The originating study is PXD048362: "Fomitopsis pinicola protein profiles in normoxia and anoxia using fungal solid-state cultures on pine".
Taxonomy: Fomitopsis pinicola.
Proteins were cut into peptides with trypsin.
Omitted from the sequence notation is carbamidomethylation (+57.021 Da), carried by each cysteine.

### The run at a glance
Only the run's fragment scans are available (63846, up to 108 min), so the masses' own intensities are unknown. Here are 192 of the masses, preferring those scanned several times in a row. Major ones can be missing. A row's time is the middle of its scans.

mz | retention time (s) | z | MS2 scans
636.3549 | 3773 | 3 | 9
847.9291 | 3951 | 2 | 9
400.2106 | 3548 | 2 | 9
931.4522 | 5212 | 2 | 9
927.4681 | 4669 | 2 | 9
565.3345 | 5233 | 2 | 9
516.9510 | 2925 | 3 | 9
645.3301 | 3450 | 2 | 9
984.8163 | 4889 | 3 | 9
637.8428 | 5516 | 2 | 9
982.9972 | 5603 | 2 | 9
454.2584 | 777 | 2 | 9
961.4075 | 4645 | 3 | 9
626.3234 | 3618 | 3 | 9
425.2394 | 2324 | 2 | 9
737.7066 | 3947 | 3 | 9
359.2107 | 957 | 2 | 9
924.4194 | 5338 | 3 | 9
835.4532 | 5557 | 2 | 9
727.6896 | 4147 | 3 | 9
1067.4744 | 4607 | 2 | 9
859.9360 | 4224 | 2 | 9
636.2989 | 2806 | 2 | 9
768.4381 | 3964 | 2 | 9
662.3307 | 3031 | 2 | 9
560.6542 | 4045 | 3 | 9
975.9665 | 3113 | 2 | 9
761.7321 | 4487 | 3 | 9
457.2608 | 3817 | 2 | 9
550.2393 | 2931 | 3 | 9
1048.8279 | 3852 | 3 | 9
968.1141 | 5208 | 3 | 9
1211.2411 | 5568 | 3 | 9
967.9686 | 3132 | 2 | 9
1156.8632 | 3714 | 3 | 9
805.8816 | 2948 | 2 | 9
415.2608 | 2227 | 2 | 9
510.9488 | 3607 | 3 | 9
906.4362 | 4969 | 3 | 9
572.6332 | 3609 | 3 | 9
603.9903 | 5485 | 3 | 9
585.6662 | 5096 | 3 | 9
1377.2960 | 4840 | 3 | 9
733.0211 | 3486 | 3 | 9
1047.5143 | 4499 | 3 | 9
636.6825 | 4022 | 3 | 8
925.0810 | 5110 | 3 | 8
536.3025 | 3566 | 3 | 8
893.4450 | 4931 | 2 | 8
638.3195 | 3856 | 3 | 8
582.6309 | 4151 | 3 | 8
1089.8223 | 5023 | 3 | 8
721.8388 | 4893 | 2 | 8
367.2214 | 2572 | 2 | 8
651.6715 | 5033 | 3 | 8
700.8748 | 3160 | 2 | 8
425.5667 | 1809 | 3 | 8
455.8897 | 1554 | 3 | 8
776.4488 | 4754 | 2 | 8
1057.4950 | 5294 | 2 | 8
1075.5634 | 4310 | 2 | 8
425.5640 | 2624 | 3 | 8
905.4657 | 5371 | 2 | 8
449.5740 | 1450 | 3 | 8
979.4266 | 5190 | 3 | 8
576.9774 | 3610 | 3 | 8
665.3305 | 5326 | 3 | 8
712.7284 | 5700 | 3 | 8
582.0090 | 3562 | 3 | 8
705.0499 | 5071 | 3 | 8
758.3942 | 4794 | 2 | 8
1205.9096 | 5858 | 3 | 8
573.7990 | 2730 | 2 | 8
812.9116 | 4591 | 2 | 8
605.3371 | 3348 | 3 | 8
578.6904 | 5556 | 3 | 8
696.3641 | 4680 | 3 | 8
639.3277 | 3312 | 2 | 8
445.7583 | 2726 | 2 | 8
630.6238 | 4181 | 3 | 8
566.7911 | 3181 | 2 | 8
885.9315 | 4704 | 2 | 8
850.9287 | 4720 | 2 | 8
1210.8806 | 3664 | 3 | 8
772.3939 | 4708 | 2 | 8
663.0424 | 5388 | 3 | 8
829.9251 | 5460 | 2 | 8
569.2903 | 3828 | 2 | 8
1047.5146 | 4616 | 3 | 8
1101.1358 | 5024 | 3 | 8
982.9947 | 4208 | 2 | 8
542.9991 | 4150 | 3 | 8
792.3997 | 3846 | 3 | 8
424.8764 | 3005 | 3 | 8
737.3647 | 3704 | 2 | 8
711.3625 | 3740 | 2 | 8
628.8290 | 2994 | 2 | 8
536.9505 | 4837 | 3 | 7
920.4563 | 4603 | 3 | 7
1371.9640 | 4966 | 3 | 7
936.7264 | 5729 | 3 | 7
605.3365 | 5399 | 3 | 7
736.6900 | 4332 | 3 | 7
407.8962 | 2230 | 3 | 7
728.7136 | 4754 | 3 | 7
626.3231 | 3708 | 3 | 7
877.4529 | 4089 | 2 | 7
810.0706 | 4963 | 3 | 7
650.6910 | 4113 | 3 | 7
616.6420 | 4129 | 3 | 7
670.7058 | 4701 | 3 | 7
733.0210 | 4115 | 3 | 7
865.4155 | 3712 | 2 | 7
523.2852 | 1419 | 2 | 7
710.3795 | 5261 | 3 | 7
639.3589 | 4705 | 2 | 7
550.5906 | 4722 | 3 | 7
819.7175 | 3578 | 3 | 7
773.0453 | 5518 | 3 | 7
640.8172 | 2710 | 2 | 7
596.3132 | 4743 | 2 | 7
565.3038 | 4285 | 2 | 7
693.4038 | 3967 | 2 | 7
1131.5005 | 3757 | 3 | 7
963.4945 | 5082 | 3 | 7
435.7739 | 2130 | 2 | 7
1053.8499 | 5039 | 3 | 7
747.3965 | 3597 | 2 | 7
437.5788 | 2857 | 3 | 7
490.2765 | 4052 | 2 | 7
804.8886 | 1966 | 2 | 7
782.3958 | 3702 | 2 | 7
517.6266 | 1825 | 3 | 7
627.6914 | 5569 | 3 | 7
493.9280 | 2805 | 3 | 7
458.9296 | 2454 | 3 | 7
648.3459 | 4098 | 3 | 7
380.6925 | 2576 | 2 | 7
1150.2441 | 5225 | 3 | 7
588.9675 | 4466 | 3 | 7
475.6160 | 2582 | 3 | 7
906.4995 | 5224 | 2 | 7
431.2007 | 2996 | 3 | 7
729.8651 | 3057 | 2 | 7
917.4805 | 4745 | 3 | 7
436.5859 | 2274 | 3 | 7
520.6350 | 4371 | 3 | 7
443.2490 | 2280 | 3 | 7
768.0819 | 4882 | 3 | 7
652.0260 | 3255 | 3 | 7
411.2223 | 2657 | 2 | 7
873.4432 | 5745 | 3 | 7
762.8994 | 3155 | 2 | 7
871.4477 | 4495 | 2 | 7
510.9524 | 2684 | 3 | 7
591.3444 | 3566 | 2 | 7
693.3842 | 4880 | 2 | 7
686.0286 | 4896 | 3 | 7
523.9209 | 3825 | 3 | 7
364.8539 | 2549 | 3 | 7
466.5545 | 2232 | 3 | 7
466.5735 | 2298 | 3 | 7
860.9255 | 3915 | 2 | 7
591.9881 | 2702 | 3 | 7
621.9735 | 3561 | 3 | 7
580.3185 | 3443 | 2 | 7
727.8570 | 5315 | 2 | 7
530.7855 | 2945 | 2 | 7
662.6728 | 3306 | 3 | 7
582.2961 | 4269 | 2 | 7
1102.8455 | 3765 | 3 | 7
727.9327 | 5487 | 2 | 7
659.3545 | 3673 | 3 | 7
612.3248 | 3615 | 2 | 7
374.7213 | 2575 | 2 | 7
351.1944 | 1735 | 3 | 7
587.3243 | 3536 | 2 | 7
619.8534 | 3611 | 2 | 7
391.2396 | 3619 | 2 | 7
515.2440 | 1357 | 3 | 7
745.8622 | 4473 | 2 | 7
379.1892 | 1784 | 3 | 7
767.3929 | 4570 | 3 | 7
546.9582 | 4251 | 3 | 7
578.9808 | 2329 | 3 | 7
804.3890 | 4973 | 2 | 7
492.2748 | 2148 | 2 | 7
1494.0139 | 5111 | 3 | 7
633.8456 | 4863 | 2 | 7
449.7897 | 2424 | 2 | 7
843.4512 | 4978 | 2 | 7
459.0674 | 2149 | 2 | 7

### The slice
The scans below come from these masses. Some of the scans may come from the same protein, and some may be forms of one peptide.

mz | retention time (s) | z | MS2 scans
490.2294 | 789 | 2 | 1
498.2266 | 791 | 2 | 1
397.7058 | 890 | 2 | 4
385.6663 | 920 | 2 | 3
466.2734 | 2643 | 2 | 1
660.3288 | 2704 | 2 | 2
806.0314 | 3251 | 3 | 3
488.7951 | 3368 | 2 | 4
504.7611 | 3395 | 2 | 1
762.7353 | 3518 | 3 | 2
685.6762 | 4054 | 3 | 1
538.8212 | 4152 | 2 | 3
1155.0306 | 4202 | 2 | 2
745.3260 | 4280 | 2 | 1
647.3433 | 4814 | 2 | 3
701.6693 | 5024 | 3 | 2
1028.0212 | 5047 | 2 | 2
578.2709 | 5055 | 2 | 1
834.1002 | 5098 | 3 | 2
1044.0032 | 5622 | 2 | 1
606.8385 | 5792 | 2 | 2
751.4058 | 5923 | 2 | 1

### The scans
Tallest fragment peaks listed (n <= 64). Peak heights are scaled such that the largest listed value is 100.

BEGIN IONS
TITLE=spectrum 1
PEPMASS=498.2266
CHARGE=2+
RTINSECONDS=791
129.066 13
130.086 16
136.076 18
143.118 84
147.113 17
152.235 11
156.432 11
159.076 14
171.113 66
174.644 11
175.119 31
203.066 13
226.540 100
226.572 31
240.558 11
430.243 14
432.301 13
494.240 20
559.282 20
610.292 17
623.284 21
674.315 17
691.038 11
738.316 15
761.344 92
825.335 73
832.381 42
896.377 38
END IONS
Suggested sequence: VASDEATM(ox)R
Probability correct: 99%
Competing matches: nothing close
Source protein: Importin N-terminal domain-containing protein (FOMPIDRAFT_1012966, S8ELB4, Fomitopsis schrenkii)
Marked peaks:
175.119  y1+
494.240  y4+
623.284  y5+
738.316  y6+
825.335  y7+
896.377  y8+
171.113  b2+
430.243  y4-CH4SO+
559.282  y5-CH4SO+
674.315  y6-CH4SO+
761.344  y7-CH4SO+
832.381  y8-CH4SO+
143.118  a2+
159.076  internal-AS
203.066  internal-SD

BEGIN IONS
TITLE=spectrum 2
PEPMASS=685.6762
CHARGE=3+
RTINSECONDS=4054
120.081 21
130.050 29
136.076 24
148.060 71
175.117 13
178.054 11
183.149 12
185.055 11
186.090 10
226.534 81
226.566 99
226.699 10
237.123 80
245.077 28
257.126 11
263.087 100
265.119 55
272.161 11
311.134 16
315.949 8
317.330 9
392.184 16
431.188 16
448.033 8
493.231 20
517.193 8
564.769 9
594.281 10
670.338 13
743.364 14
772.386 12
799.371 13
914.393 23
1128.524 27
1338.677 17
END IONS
Suggested sequence: EAQQIFPITLDESGHVDR
Probability correct: 90%
Competing matches: nothing close
Source protein: AP-2 complex subunit alpha (FOMPIDRAFT_135149, S8FSY9, Fomitopsis schrenkii)
Marked peaks:
175.117  y1+
670.338  y6+
799.371  y7+
914.393  y8+
1128.524  y10+
564.769  y10++
1338.677  y12+
743.364  y13++
311.134  b3-H2O+
120.081  F immonium

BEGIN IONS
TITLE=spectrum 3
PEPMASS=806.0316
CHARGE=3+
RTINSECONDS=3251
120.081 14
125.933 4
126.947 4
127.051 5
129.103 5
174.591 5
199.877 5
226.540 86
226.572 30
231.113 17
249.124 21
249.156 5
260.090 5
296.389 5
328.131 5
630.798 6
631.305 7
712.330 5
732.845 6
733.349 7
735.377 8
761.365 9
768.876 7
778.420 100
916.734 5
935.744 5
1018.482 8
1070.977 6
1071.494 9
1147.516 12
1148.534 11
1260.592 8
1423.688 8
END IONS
Suggested sequence: EFSGDNTELYLEEKEEEAQR
Probability correct: 90%
Competing matches: nothing close
Source protein: Importin N-terminal domain-containing protein (FOMPIDRAFT_1012966, S8ELB4, Fomitopsis schrenkii)
Marked peaks:
1018.482  y8+
1147.516  y9+
1260.592  y10+
630.798  y10++
1423.688  y11+
712.330  y11++
768.876  y12++
249.124  a2+
120.081  F immonium
631.305  y10++ isotope

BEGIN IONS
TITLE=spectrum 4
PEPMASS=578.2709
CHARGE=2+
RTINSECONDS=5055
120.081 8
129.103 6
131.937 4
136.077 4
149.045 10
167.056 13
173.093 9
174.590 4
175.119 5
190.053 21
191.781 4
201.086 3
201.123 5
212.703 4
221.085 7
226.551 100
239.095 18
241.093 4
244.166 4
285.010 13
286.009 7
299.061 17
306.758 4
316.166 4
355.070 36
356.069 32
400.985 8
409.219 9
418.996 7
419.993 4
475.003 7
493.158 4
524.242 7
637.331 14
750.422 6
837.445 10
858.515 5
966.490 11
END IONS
Suggested sequence: (ac)-M(ox)ESILDFSR
Probability correct: 99%
Competing matches: nothing close
Source protein: Importin N-terminal domain-containing protein (FOMPIDRAFT_1012966, S8ELB4, Fomitopsis schrenkii)
Marked peaks:
175.119  y1+
409.219  y3+
524.242  y4+
637.331  y5+
750.422  y6+
837.445  y7+
966.490  y8+
190.053  b1+
120.081  F immonium

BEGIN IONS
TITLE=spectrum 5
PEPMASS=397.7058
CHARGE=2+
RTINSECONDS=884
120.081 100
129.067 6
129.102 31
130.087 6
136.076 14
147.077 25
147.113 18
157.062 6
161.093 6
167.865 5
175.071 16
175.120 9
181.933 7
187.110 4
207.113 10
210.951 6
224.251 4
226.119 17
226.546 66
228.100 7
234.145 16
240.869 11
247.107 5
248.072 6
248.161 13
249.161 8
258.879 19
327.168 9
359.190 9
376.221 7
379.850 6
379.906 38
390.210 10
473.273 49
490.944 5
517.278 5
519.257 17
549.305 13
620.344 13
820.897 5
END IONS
Suggested sequence: SSFPQTK
Probability correct: 99%
Competing matches: nothing close
Source protein: Importin N-terminal domain-containing protein (FOMPIDRAFT_1012966, S8ELB4, Fomitopsis schrenkii)
Marked peaks:
147.113  y1+
248.161  y2+
376.221  y3+
473.273  y4+
620.344  y5+
175.071  b2+
129.102  y1-H2O+
130.087  y1-NH3+
359.190  y3-NH3+
157.062  b2-H2O+
147.077  a2+
226.119  internal-PQ
327.168  internal-PQT
120.081  F immonium

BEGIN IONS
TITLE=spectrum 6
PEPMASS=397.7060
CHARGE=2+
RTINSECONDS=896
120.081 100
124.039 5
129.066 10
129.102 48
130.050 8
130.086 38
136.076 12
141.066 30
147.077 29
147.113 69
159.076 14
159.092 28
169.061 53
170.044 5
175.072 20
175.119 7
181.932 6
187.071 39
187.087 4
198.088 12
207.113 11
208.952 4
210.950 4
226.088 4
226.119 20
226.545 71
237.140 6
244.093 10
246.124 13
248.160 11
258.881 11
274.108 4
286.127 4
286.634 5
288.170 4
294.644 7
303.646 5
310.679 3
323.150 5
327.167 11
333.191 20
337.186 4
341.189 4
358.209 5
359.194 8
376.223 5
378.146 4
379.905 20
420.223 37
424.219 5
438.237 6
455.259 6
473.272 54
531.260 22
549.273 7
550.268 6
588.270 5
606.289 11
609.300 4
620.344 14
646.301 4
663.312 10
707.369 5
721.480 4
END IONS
Same precursor as scan 5 and at about the same time. The peaks in common include that scan's b2+, y1+, y2+, y3+, y4+ and y5+.
Suggested sequence: SSFPQTK
Probability correct: 99%
Competing matches: nothing close
Source protein: Importin N-terminal domain-containing protein (FOMPIDRAFT_1012966, S8ELB4, Fomitopsis schrenkii)
Marked peaks:
147.113  y1+
248.160  y2+
376.223  y3+
473.272  y4+
237.140  y4++
620.344  y5+
310.679  y5++
707.369  y6+
175.072  b2+
129.102  y1-H2O+
130.086  y1-NH3+
358.209  y3-H2O+
359.194  y3-NH3+
455.259  y4-H2O+
147.077  a2+
327.167  internal-PQT
120.081  F immonium
Likely interfering peptide: EGGESWK/2 at m/z 396.68, with b2+ 187.071, b3+ 244.093, y2+ 333.191, y3+ 420.223, y5+ 606.289, y6+ 663.312

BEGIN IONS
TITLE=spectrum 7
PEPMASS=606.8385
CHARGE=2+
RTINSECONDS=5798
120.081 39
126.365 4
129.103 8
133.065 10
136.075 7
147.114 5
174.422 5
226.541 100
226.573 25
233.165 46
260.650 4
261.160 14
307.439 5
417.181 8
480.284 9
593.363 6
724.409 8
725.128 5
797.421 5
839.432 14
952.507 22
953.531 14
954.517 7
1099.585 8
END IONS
Suggested sequence: IFLDMLGLYK
Probability correct: 99%
Competing matches: nothing close
Source protein: Importin N-terminal domain-containing protein (FOMPIDRAFT_1012966, S8ELB4, Fomitopsis schrenkii)
Marked peaks:
147.114  y1+
480.284  y4+
593.363  y5+
724.409  y6+
839.432  y7+
952.507  y8+
1099.585  y9+
261.160  b2+
129.103  y1-H2O+
233.165  a2+
417.181  internal-DMLG
120.081  F immonium
136.075  Y immonium

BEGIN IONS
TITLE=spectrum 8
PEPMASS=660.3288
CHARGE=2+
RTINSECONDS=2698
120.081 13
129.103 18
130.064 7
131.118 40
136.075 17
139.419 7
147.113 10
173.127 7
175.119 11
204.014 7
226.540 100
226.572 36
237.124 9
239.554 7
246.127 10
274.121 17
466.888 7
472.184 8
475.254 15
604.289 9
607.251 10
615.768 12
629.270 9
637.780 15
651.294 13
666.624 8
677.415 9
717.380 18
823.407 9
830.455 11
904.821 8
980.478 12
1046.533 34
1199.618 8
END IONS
Suggested sequence: LCSEILEEAQK
Probability correct: 99%
Competing matches: nothing close
Source protein: Importin N-terminal domain-containing protein (FOMPIDRAFT_1012966, S8ELB4, Fomitopsis schrenkii)
Marked peaks:
147.113  y1+
475.254  y4+
604.289  y5+
717.380  y6+
830.455  y7+
1046.533  y9+
274.121  b2+
129.103  y1-H2O+
472.184  b4-H2O+
246.127  a2+

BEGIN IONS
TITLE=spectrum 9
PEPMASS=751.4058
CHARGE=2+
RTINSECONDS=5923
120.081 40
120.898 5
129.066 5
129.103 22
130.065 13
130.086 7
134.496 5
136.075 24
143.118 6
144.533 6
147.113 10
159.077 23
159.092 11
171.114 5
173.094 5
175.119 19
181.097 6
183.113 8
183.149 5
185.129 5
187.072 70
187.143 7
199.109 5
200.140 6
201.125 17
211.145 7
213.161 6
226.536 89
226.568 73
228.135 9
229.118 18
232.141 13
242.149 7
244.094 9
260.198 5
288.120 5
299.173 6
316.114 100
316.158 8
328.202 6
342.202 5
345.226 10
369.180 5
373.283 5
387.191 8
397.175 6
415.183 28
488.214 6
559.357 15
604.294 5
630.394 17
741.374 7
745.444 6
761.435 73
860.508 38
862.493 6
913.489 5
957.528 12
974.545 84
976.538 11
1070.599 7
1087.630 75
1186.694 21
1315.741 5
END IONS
Suggested sequence: DAEVLNVMATIIGR
Probability correct: 99%
Competing matches: nothing close
Source protein: Importin N-terminal domain-containing protein (FOMPIDRAFT_1012966, S8ELB4, Fomitopsis schrenkii)
Marked peaks:
175.119  y1+
232.141  y2+
345.226  y3+
559.357  y5+
630.394  y6+
761.435  y7+
860.508  y8+
974.545  y9+
1087.630  y10+
1186.694  y11+
1315.741  y12+
187.072  b2+
316.114  b3+
415.183  b4+
741.374  b7+
328.202  y3-NH3+
957.528  y9-NH3+
1070.599  y10-NH3+
397.175  b4-H2O+
159.077  a2+
288.120  a3+
387.191  a4+
143.118  internal-IG-CO
171.114  internal-IG
173.094  internal-AT
200.140  internal-LN-CO
201.125  internal-EV-CO
213.161  internal-VL
228.135  internal-LN
229.118  internal-EV
342.202  internal-EVL

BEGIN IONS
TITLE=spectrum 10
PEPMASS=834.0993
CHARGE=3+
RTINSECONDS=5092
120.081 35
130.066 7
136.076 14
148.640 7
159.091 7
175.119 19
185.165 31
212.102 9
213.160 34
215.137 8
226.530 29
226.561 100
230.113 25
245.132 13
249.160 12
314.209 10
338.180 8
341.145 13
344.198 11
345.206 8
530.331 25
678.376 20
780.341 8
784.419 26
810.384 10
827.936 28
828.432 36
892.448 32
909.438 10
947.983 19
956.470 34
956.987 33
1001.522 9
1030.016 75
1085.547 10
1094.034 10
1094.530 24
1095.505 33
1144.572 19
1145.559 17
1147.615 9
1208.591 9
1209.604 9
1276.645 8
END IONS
Suggested sequence: VLTQFQESPDAWTRVPDILER
Probability correct: 99%
Competing matches: nothing close
Source protein: Importin N-terminal domain-containing protein (FOMPIDRAFT_1012966, S8ELB4, Fomitopsis schrenkii)
Marked peaks:
175.119  y1+
530.331  y4+
678.376  y11++
784.419  y13++
827.936  y14++
892.448  y15++
1030.016  y17++
1094.034  y18++
1144.572  y19++
213.160  b2+
314.209  b3+
1145.559  b10+
1085.547  y18-NH3++
185.165  a2+
828.432  precursor-NH3+++
212.102  internal-TQ-H2O
215.137  internal-LT
230.113  internal-TQ
120.081  F immonium
159.091  W immonium
1094.530  y18++ isotope

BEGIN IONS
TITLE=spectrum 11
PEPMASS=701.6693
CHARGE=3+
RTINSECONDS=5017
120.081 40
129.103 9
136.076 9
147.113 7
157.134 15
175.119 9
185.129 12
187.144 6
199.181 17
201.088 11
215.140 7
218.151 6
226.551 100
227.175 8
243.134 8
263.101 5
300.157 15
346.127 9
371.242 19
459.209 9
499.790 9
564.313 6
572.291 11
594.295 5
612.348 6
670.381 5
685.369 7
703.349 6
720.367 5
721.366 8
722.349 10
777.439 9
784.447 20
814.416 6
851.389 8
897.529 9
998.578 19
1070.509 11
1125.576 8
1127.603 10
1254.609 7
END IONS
Suggested sequence: LLSEEIFDFSAEQM(ox)TQAK
Probability correct: 90%
Competing matches: nothing close
Source protein: Importin N-terminal domain-containing protein (FOMPIDRAFT_1012966, S8ELB4, Fomitopsis schrenkii)
Marked peaks:
147.113  y1+
218.151  y2+
594.295  y5+
722.349  y6+
851.389  y7+
227.175  b2+
572.291  b5+
685.369  b6+
129.103  y1-H2O+
199.181  a2+
346.127  internal-SEE
459.209  internal-LSEE
120.081  F immonium

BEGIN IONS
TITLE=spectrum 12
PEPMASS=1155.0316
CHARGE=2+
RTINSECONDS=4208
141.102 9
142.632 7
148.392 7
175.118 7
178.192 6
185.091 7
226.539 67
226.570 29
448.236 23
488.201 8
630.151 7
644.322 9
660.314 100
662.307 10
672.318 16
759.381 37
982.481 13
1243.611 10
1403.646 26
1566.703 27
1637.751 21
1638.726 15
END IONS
Suggested sequence: no confident match

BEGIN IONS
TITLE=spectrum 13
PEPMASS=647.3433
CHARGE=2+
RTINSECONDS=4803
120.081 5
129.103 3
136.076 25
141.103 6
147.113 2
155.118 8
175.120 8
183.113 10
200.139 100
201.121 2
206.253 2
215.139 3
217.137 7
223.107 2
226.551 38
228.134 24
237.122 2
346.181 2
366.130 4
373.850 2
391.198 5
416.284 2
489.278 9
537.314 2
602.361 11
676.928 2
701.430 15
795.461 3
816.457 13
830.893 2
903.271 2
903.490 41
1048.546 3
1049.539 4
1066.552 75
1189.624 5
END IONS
Suggested sequence: NIYSDVLSNLR
Probability correct: 99%
Competing matches: nothing close
Source protein: Importin N-terminal domain-containing protein (FOMPIDRAFT_1012966, S8ELB4, Fomitopsis schrenkii)
Marked peaks:
175.120  y1+
489.278  y4+
602.361  y5+
701.430  y6+
816.457  y7+
903.490  y8+
1066.552  y9+
228.134  b2+
391.198  b3+
1048.546  y9-H2O+
200.139  a2+
183.113  internal-LS-H2O
201.121  internal-LS
366.130  internal-YSD
136.076  Y immonium

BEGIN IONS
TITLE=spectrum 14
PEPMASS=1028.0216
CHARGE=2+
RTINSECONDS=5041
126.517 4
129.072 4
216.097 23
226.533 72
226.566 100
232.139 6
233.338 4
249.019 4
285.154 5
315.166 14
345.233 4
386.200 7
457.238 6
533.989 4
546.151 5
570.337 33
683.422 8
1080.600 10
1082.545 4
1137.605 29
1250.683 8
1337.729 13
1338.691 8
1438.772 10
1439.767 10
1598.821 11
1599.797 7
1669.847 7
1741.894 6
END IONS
Suggested sequence: TNVAACTSIGSFYLPQIGR
Probability correct: 99%
Competing matches: nothing close
Source protein: Importin N-terminal domain-containing protein (FOMPIDRAFT_1012966, S8ELB4, Fomitopsis schrenkii)
Marked peaks:
232.139  y2+
570.337  y5+
683.422  y6+
1080.600  y9+
1137.605  y10+
1250.683  y11+
1337.729  y12+
1438.772  y13+
1598.821  y14+
1669.847  y15+
216.097  b2+
315.166  b3+
386.200  b4+
457.238  b5+
285.154  internal-NVA
1439.767  y13+ isotope

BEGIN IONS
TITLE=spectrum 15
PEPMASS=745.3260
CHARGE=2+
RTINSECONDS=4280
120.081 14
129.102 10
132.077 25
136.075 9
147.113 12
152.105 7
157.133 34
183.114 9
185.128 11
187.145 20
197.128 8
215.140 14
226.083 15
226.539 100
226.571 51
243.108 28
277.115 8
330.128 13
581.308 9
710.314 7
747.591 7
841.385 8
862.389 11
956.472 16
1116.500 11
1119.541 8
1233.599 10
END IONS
Suggested sequence: NQMCGEFSEIFK
Probability correct: 90%
Competing matches: nothing close
Source protein: Importin N-terminal domain-containing protein (FOMPIDRAFT_1012966, S8ELB4, Fomitopsis schrenkii)
Marked peaks:
147.113  y1+
956.472  y8+
1116.500  y9+
243.108  b2+
129.102  y1-H2O+
226.083  b2-NH3+
120.081  F immonium

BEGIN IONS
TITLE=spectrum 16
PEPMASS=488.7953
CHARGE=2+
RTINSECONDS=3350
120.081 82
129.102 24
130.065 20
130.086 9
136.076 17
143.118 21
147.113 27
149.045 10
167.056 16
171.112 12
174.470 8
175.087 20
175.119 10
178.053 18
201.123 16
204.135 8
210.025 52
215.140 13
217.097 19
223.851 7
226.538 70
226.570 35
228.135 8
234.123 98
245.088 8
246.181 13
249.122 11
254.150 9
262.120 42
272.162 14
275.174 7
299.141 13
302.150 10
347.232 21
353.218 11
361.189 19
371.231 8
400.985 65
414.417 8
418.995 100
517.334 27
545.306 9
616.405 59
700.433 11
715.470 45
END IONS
Suggested sequence: NFVVGITVK
Probability correct: 99%
Competing matches: nothing close
Source protein: Importin N-terminal domain-containing protein (FOMPIDRAFT_1012966, S8ELB4, Fomitopsis schrenkii)
Marked peaks:
147.113  y1+
246.181  y2+
347.232  y3+
517.334  y5+
616.405  y6+
715.470  y7+
262.120  b2+
361.189  b3+
129.102  y1-H2O+
130.086  y1-NH3+
245.088  b2-NH3+
234.123  a2+
254.150  internal-GIT-H2O
272.162  internal-GIT
371.231  internal-VGIT
120.081  F immonium

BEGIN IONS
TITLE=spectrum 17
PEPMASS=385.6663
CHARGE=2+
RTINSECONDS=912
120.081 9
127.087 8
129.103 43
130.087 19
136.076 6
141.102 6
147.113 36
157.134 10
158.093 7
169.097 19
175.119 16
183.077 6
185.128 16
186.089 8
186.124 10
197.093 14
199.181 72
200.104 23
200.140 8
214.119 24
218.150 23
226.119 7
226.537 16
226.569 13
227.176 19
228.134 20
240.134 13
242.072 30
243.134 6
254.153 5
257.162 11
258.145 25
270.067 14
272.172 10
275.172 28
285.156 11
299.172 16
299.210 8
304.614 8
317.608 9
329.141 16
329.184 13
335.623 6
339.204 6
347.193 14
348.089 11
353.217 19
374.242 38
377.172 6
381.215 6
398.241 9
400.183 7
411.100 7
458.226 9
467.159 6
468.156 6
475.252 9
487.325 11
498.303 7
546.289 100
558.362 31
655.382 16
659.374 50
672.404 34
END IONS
Suggested sequence: no reliable match
A peptide near this m/z would explain some peaks: VNAIVQK/2 at m/z 386.24, with y1+ 147.113, b2+ 214.119, y2+ 275.172, b3+ 285.156, y3+ 374.242, b4+ 398.241, y4+ 487.325, y5+ 558.362, y6+ 672.404

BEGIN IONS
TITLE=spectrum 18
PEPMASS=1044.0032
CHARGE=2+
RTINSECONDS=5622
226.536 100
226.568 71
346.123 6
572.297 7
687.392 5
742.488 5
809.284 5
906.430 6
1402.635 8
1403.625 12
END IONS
Suggested sequence: LLSEEIFDFSAEQMTQAK
Probability correct: 60%
Competing matches: another sequence or form (40%)
Source protein: Importin N-terminal domain-containing protein (FOMPIDRAFT_1012966, S8ELB4, Fomitopsis schrenkii), if the peptide is right
Marked peaks:
906.430  y8+
1402.635  y12+
572.297  b5+

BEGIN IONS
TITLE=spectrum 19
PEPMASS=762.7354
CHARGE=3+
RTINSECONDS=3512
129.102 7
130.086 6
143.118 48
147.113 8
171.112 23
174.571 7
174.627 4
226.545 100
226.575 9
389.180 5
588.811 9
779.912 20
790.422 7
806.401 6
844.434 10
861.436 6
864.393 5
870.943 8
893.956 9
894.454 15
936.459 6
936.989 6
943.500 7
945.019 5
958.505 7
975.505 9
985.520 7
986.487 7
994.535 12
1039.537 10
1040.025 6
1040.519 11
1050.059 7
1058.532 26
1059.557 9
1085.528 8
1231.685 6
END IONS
Suggested sequence: AVETEANRDVLLNAHLYMVK
Probability correct: 90%
Competing matches: nothing close
Source protein: Importin N-terminal domain-containing protein (FOMPIDRAFT_1012966, S8ELB4, Fomitopsis schrenkii)
Marked peaks:
147.113  y1+
790.422  y6+
975.505  y8+
943.500  y16++
171.112  b2+
1085.528  b10+
129.102  y1-H2O+
130.086  y1-NH3+
844.434  y7-NH3+
143.118  a2+

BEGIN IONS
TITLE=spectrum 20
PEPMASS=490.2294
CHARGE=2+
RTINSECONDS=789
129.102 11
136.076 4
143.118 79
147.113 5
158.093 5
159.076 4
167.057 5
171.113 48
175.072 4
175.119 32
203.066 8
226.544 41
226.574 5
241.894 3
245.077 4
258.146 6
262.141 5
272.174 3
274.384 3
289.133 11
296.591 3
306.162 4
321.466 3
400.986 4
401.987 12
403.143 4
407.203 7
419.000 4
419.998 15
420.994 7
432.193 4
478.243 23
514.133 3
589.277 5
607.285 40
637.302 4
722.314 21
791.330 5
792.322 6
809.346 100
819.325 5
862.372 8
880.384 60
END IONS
Against scan 1, this peptide measures about 15.99 Da lighter. Recurring here: scan 1's b2+ and y1+. Shifted by that mass: scan 1's y4+ to 478.243, y5+ to 607.285, y6+ to 722.314, y7+ to 809.346, y8+ to 880.384.
Suggested sequence: VASDEATMR
Probability correct: 99%
Competing matches: nothing close
Source protein: Importin N-terminal domain-containing protein (FOMPIDRAFT_1012966, S8ELB4, Fomitopsis schrenkii)
Marked peaks:
175.119  y1+
306.162  y2+
407.203  y3+
478.243  y4+
607.285  y5+
722.314  y6+
809.346  y7+
880.384  y8+
171.113  b2+
258.146  b3+
158.093  y1-NH3+
289.133  y2-NH3+
589.277  y5-H2O+
791.330  y7-H2O+
792.322  y7-NH3+
862.372  y8-H2O+
143.118  a2+
159.076  internal-AS
175.072  internal-SD-CO
203.066  internal-SD
245.077  internal-DE
403.143  internal-ASDE

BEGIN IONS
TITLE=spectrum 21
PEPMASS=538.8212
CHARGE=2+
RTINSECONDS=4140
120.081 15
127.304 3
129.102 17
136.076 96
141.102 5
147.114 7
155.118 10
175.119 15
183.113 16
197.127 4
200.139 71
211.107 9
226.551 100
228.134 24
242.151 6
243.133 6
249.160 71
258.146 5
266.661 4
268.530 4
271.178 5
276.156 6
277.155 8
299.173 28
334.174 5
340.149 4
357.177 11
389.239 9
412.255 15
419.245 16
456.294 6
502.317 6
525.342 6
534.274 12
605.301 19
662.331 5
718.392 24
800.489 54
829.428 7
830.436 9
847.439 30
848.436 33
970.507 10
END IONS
Suggested sequence: YIGLQILEK
Probability correct: 99%
Competing matches: nothing close
Source protein: Importin N-terminal domain-containing protein (FOMPIDRAFT_1012966, S8ELB4, Fomitopsis schrenkii)
Marked peaks:
147.114  y1+
276.156  y2+
389.239  y3+
502.317  y4+
800.489  y7+
277.155  b2+
334.174  b3+
129.102  y1-H2O+
258.146  y2-H2O+
249.160  a2+
299.173  internal-GLQ
412.255  internal-IGLQ
136.076  Y immonium

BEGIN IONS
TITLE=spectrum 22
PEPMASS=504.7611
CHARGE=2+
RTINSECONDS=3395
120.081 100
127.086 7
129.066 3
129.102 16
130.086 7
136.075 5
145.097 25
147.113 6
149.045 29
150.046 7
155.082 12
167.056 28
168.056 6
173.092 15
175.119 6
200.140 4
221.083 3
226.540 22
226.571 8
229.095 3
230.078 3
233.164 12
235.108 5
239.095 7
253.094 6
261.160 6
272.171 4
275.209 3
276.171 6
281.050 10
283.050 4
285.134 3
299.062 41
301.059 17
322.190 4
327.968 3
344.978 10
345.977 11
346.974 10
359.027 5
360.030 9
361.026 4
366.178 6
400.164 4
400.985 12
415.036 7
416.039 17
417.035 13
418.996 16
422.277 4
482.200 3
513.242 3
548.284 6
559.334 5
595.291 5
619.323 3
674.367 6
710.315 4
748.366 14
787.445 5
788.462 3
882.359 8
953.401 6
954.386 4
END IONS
Suggested sequence: FLEAPEFR
Probability correct: 98%
Competing matches: nothing close
Source protein: Importin N-terminal domain-containing protein (FOMPIDRAFT_1012966, S8ELB4, Fomitopsis schrenkii)
Marked peaks:
175.119  y1+
322.190  y2+
548.284  y4+
619.323  y5+
748.366  y6+
261.160  b2+
366.178  y6-NH3++
233.164  a2+
120.081  F immonium

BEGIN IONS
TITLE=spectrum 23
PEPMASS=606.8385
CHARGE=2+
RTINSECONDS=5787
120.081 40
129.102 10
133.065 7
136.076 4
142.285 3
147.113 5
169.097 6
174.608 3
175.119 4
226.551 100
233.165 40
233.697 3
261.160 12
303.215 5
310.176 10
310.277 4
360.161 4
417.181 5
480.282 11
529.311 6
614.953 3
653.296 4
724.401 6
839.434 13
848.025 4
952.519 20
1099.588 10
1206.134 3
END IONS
The same precursor as scan 7 and at about the same time. Shared peaks include that scan's b2+, y1+, y4+, y6+, y7+, y8+ and y9+.
Suggested sequence: IFLDMLGLYK
Probability correct: 99%
Competing matches: nothing close
Source protein: Importin N-terminal domain-containing protein (FOMPIDRAFT_1012966, S8ELB4, Fomitopsis schrenkii)
Marked peaks:
147.113  y1+
310.176  y2+
480.282  y4+
724.401  y6+
839.434  y7+
952.519  y8+
1099.588  y9+
261.160  b2+
129.102  y1-H2O+
233.165  a2+
360.161  internal-LDM
417.181  internal-DMLG
120.081  F immonium
136.076  Y immonium

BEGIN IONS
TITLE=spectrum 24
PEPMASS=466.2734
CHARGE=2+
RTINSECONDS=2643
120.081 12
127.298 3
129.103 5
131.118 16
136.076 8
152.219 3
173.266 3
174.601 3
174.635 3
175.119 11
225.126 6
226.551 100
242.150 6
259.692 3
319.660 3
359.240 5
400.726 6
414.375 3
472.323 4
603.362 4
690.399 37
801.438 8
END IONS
Suggested sequence: LQSMLLAR
Probability correct: 99%
Competing matches: nothing close
Source protein: Importin N-terminal domain-containing protein (FOMPIDRAFT_1012966, S8ELB4, Fomitopsis schrenkii)
Marked peaks:
175.119  y1+
359.240  y3+
472.323  y4+
603.362  y5+
690.399  y6+
242.150  b2+
801.438  y7-NH3+
400.726  y7-H2O++
225.126  b2-NH3+

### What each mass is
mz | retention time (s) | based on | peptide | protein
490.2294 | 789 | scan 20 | VASDEATMR | Importin N-terminal domain-containing protein (S8ELB4)
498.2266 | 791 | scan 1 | VASDEATM(ox)R | Importin N-terminal domain-containing protein (S8ELB4)
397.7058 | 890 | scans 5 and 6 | SSFPQTK | Importin N-terminal domain-containing protein (S8ELB4)
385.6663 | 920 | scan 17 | not assigned | -
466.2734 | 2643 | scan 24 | LQSMLLAR | Importin N-terminal domain-containing protein (S8ELB4)
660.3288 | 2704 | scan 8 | LCSEILEEAQK | Importin N-terminal domain-containing protein (S8ELB4)
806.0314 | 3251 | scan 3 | EFSGDNTELYLEEKEEEAQR | Importin N-terminal domain-containing protein (S8ELB4)
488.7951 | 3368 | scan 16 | NFVVGITVK | Importin N-terminal domain-containing protein (S8ELB4)
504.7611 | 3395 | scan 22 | FLEAPEFR | Importin N-terminal domain-containing protein (S8ELB4)
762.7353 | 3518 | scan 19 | AVETEANRDVLLNAHLYMVK | Importin N-terminal domain-containing protein (S8ELB4)
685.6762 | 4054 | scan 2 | EAQQIFPITLDESGHVDR | AP-2 complex subunit alpha (S8FSY9)
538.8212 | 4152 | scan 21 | YIGLQILEK | Importin N-terminal domain-containing protein (S8ELB4)
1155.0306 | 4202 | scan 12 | not assigned | -
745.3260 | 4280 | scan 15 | NQMCGEFSEIFK | Importin N-terminal domain-containing protein (S8ELB4)
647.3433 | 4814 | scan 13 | NIYSDVLSNLR | Importin N-terminal domain-containing protein (S8ELB4)
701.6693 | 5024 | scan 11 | LLSEEIFDFSAEQM(ox)TQAK | Importin N-terminal domain-containing protein (S8ELB4)
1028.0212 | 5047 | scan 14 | TNVAACTSIGSFYLPQIGR | Importin N-terminal domain-containing protein (S8ELB4)
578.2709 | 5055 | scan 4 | (ac)-M(ox)ESILDFSR | Importin N-terminal domain-containing protein (S8ELB4)
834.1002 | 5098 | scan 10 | VLTQFQESPDAWTRVPDILER | Importin N-terminal domain-containing protein (S8ELB4)
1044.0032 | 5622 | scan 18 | LLSEEIFDFSAEQMTQAK (uncertain) | Importin N-terminal domain-containing protein (S8ELB4), if the peptide is right
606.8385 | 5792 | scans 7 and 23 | IFLDMLGLYK | Importin N-terminal domain-containing protein (S8ELB4)
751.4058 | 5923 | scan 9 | DAEVLNVMATIIGR | Importin N-terminal domain-containing protein (S8ELB4)

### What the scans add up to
- Scans 1, 3, 4, 5, 6, 7, 8, 9, 10, 11, 13, 14, 15, 16, 19, 20, 21, 22, 23 and 24: 17 peptides of Importin N-terminal domain-containing protein (FOMPIDRAFT_1012966, S8ELB4, Fomitopsis schrenkii). These scans cover residues 1-9, 37-73, 92-109, 161-178, 184-206, 242-249, 325-344, 403-413, 685-713, 788-801, 933-940 and 1021-1040 of its 1068 residues. Scan 18 may belong here too.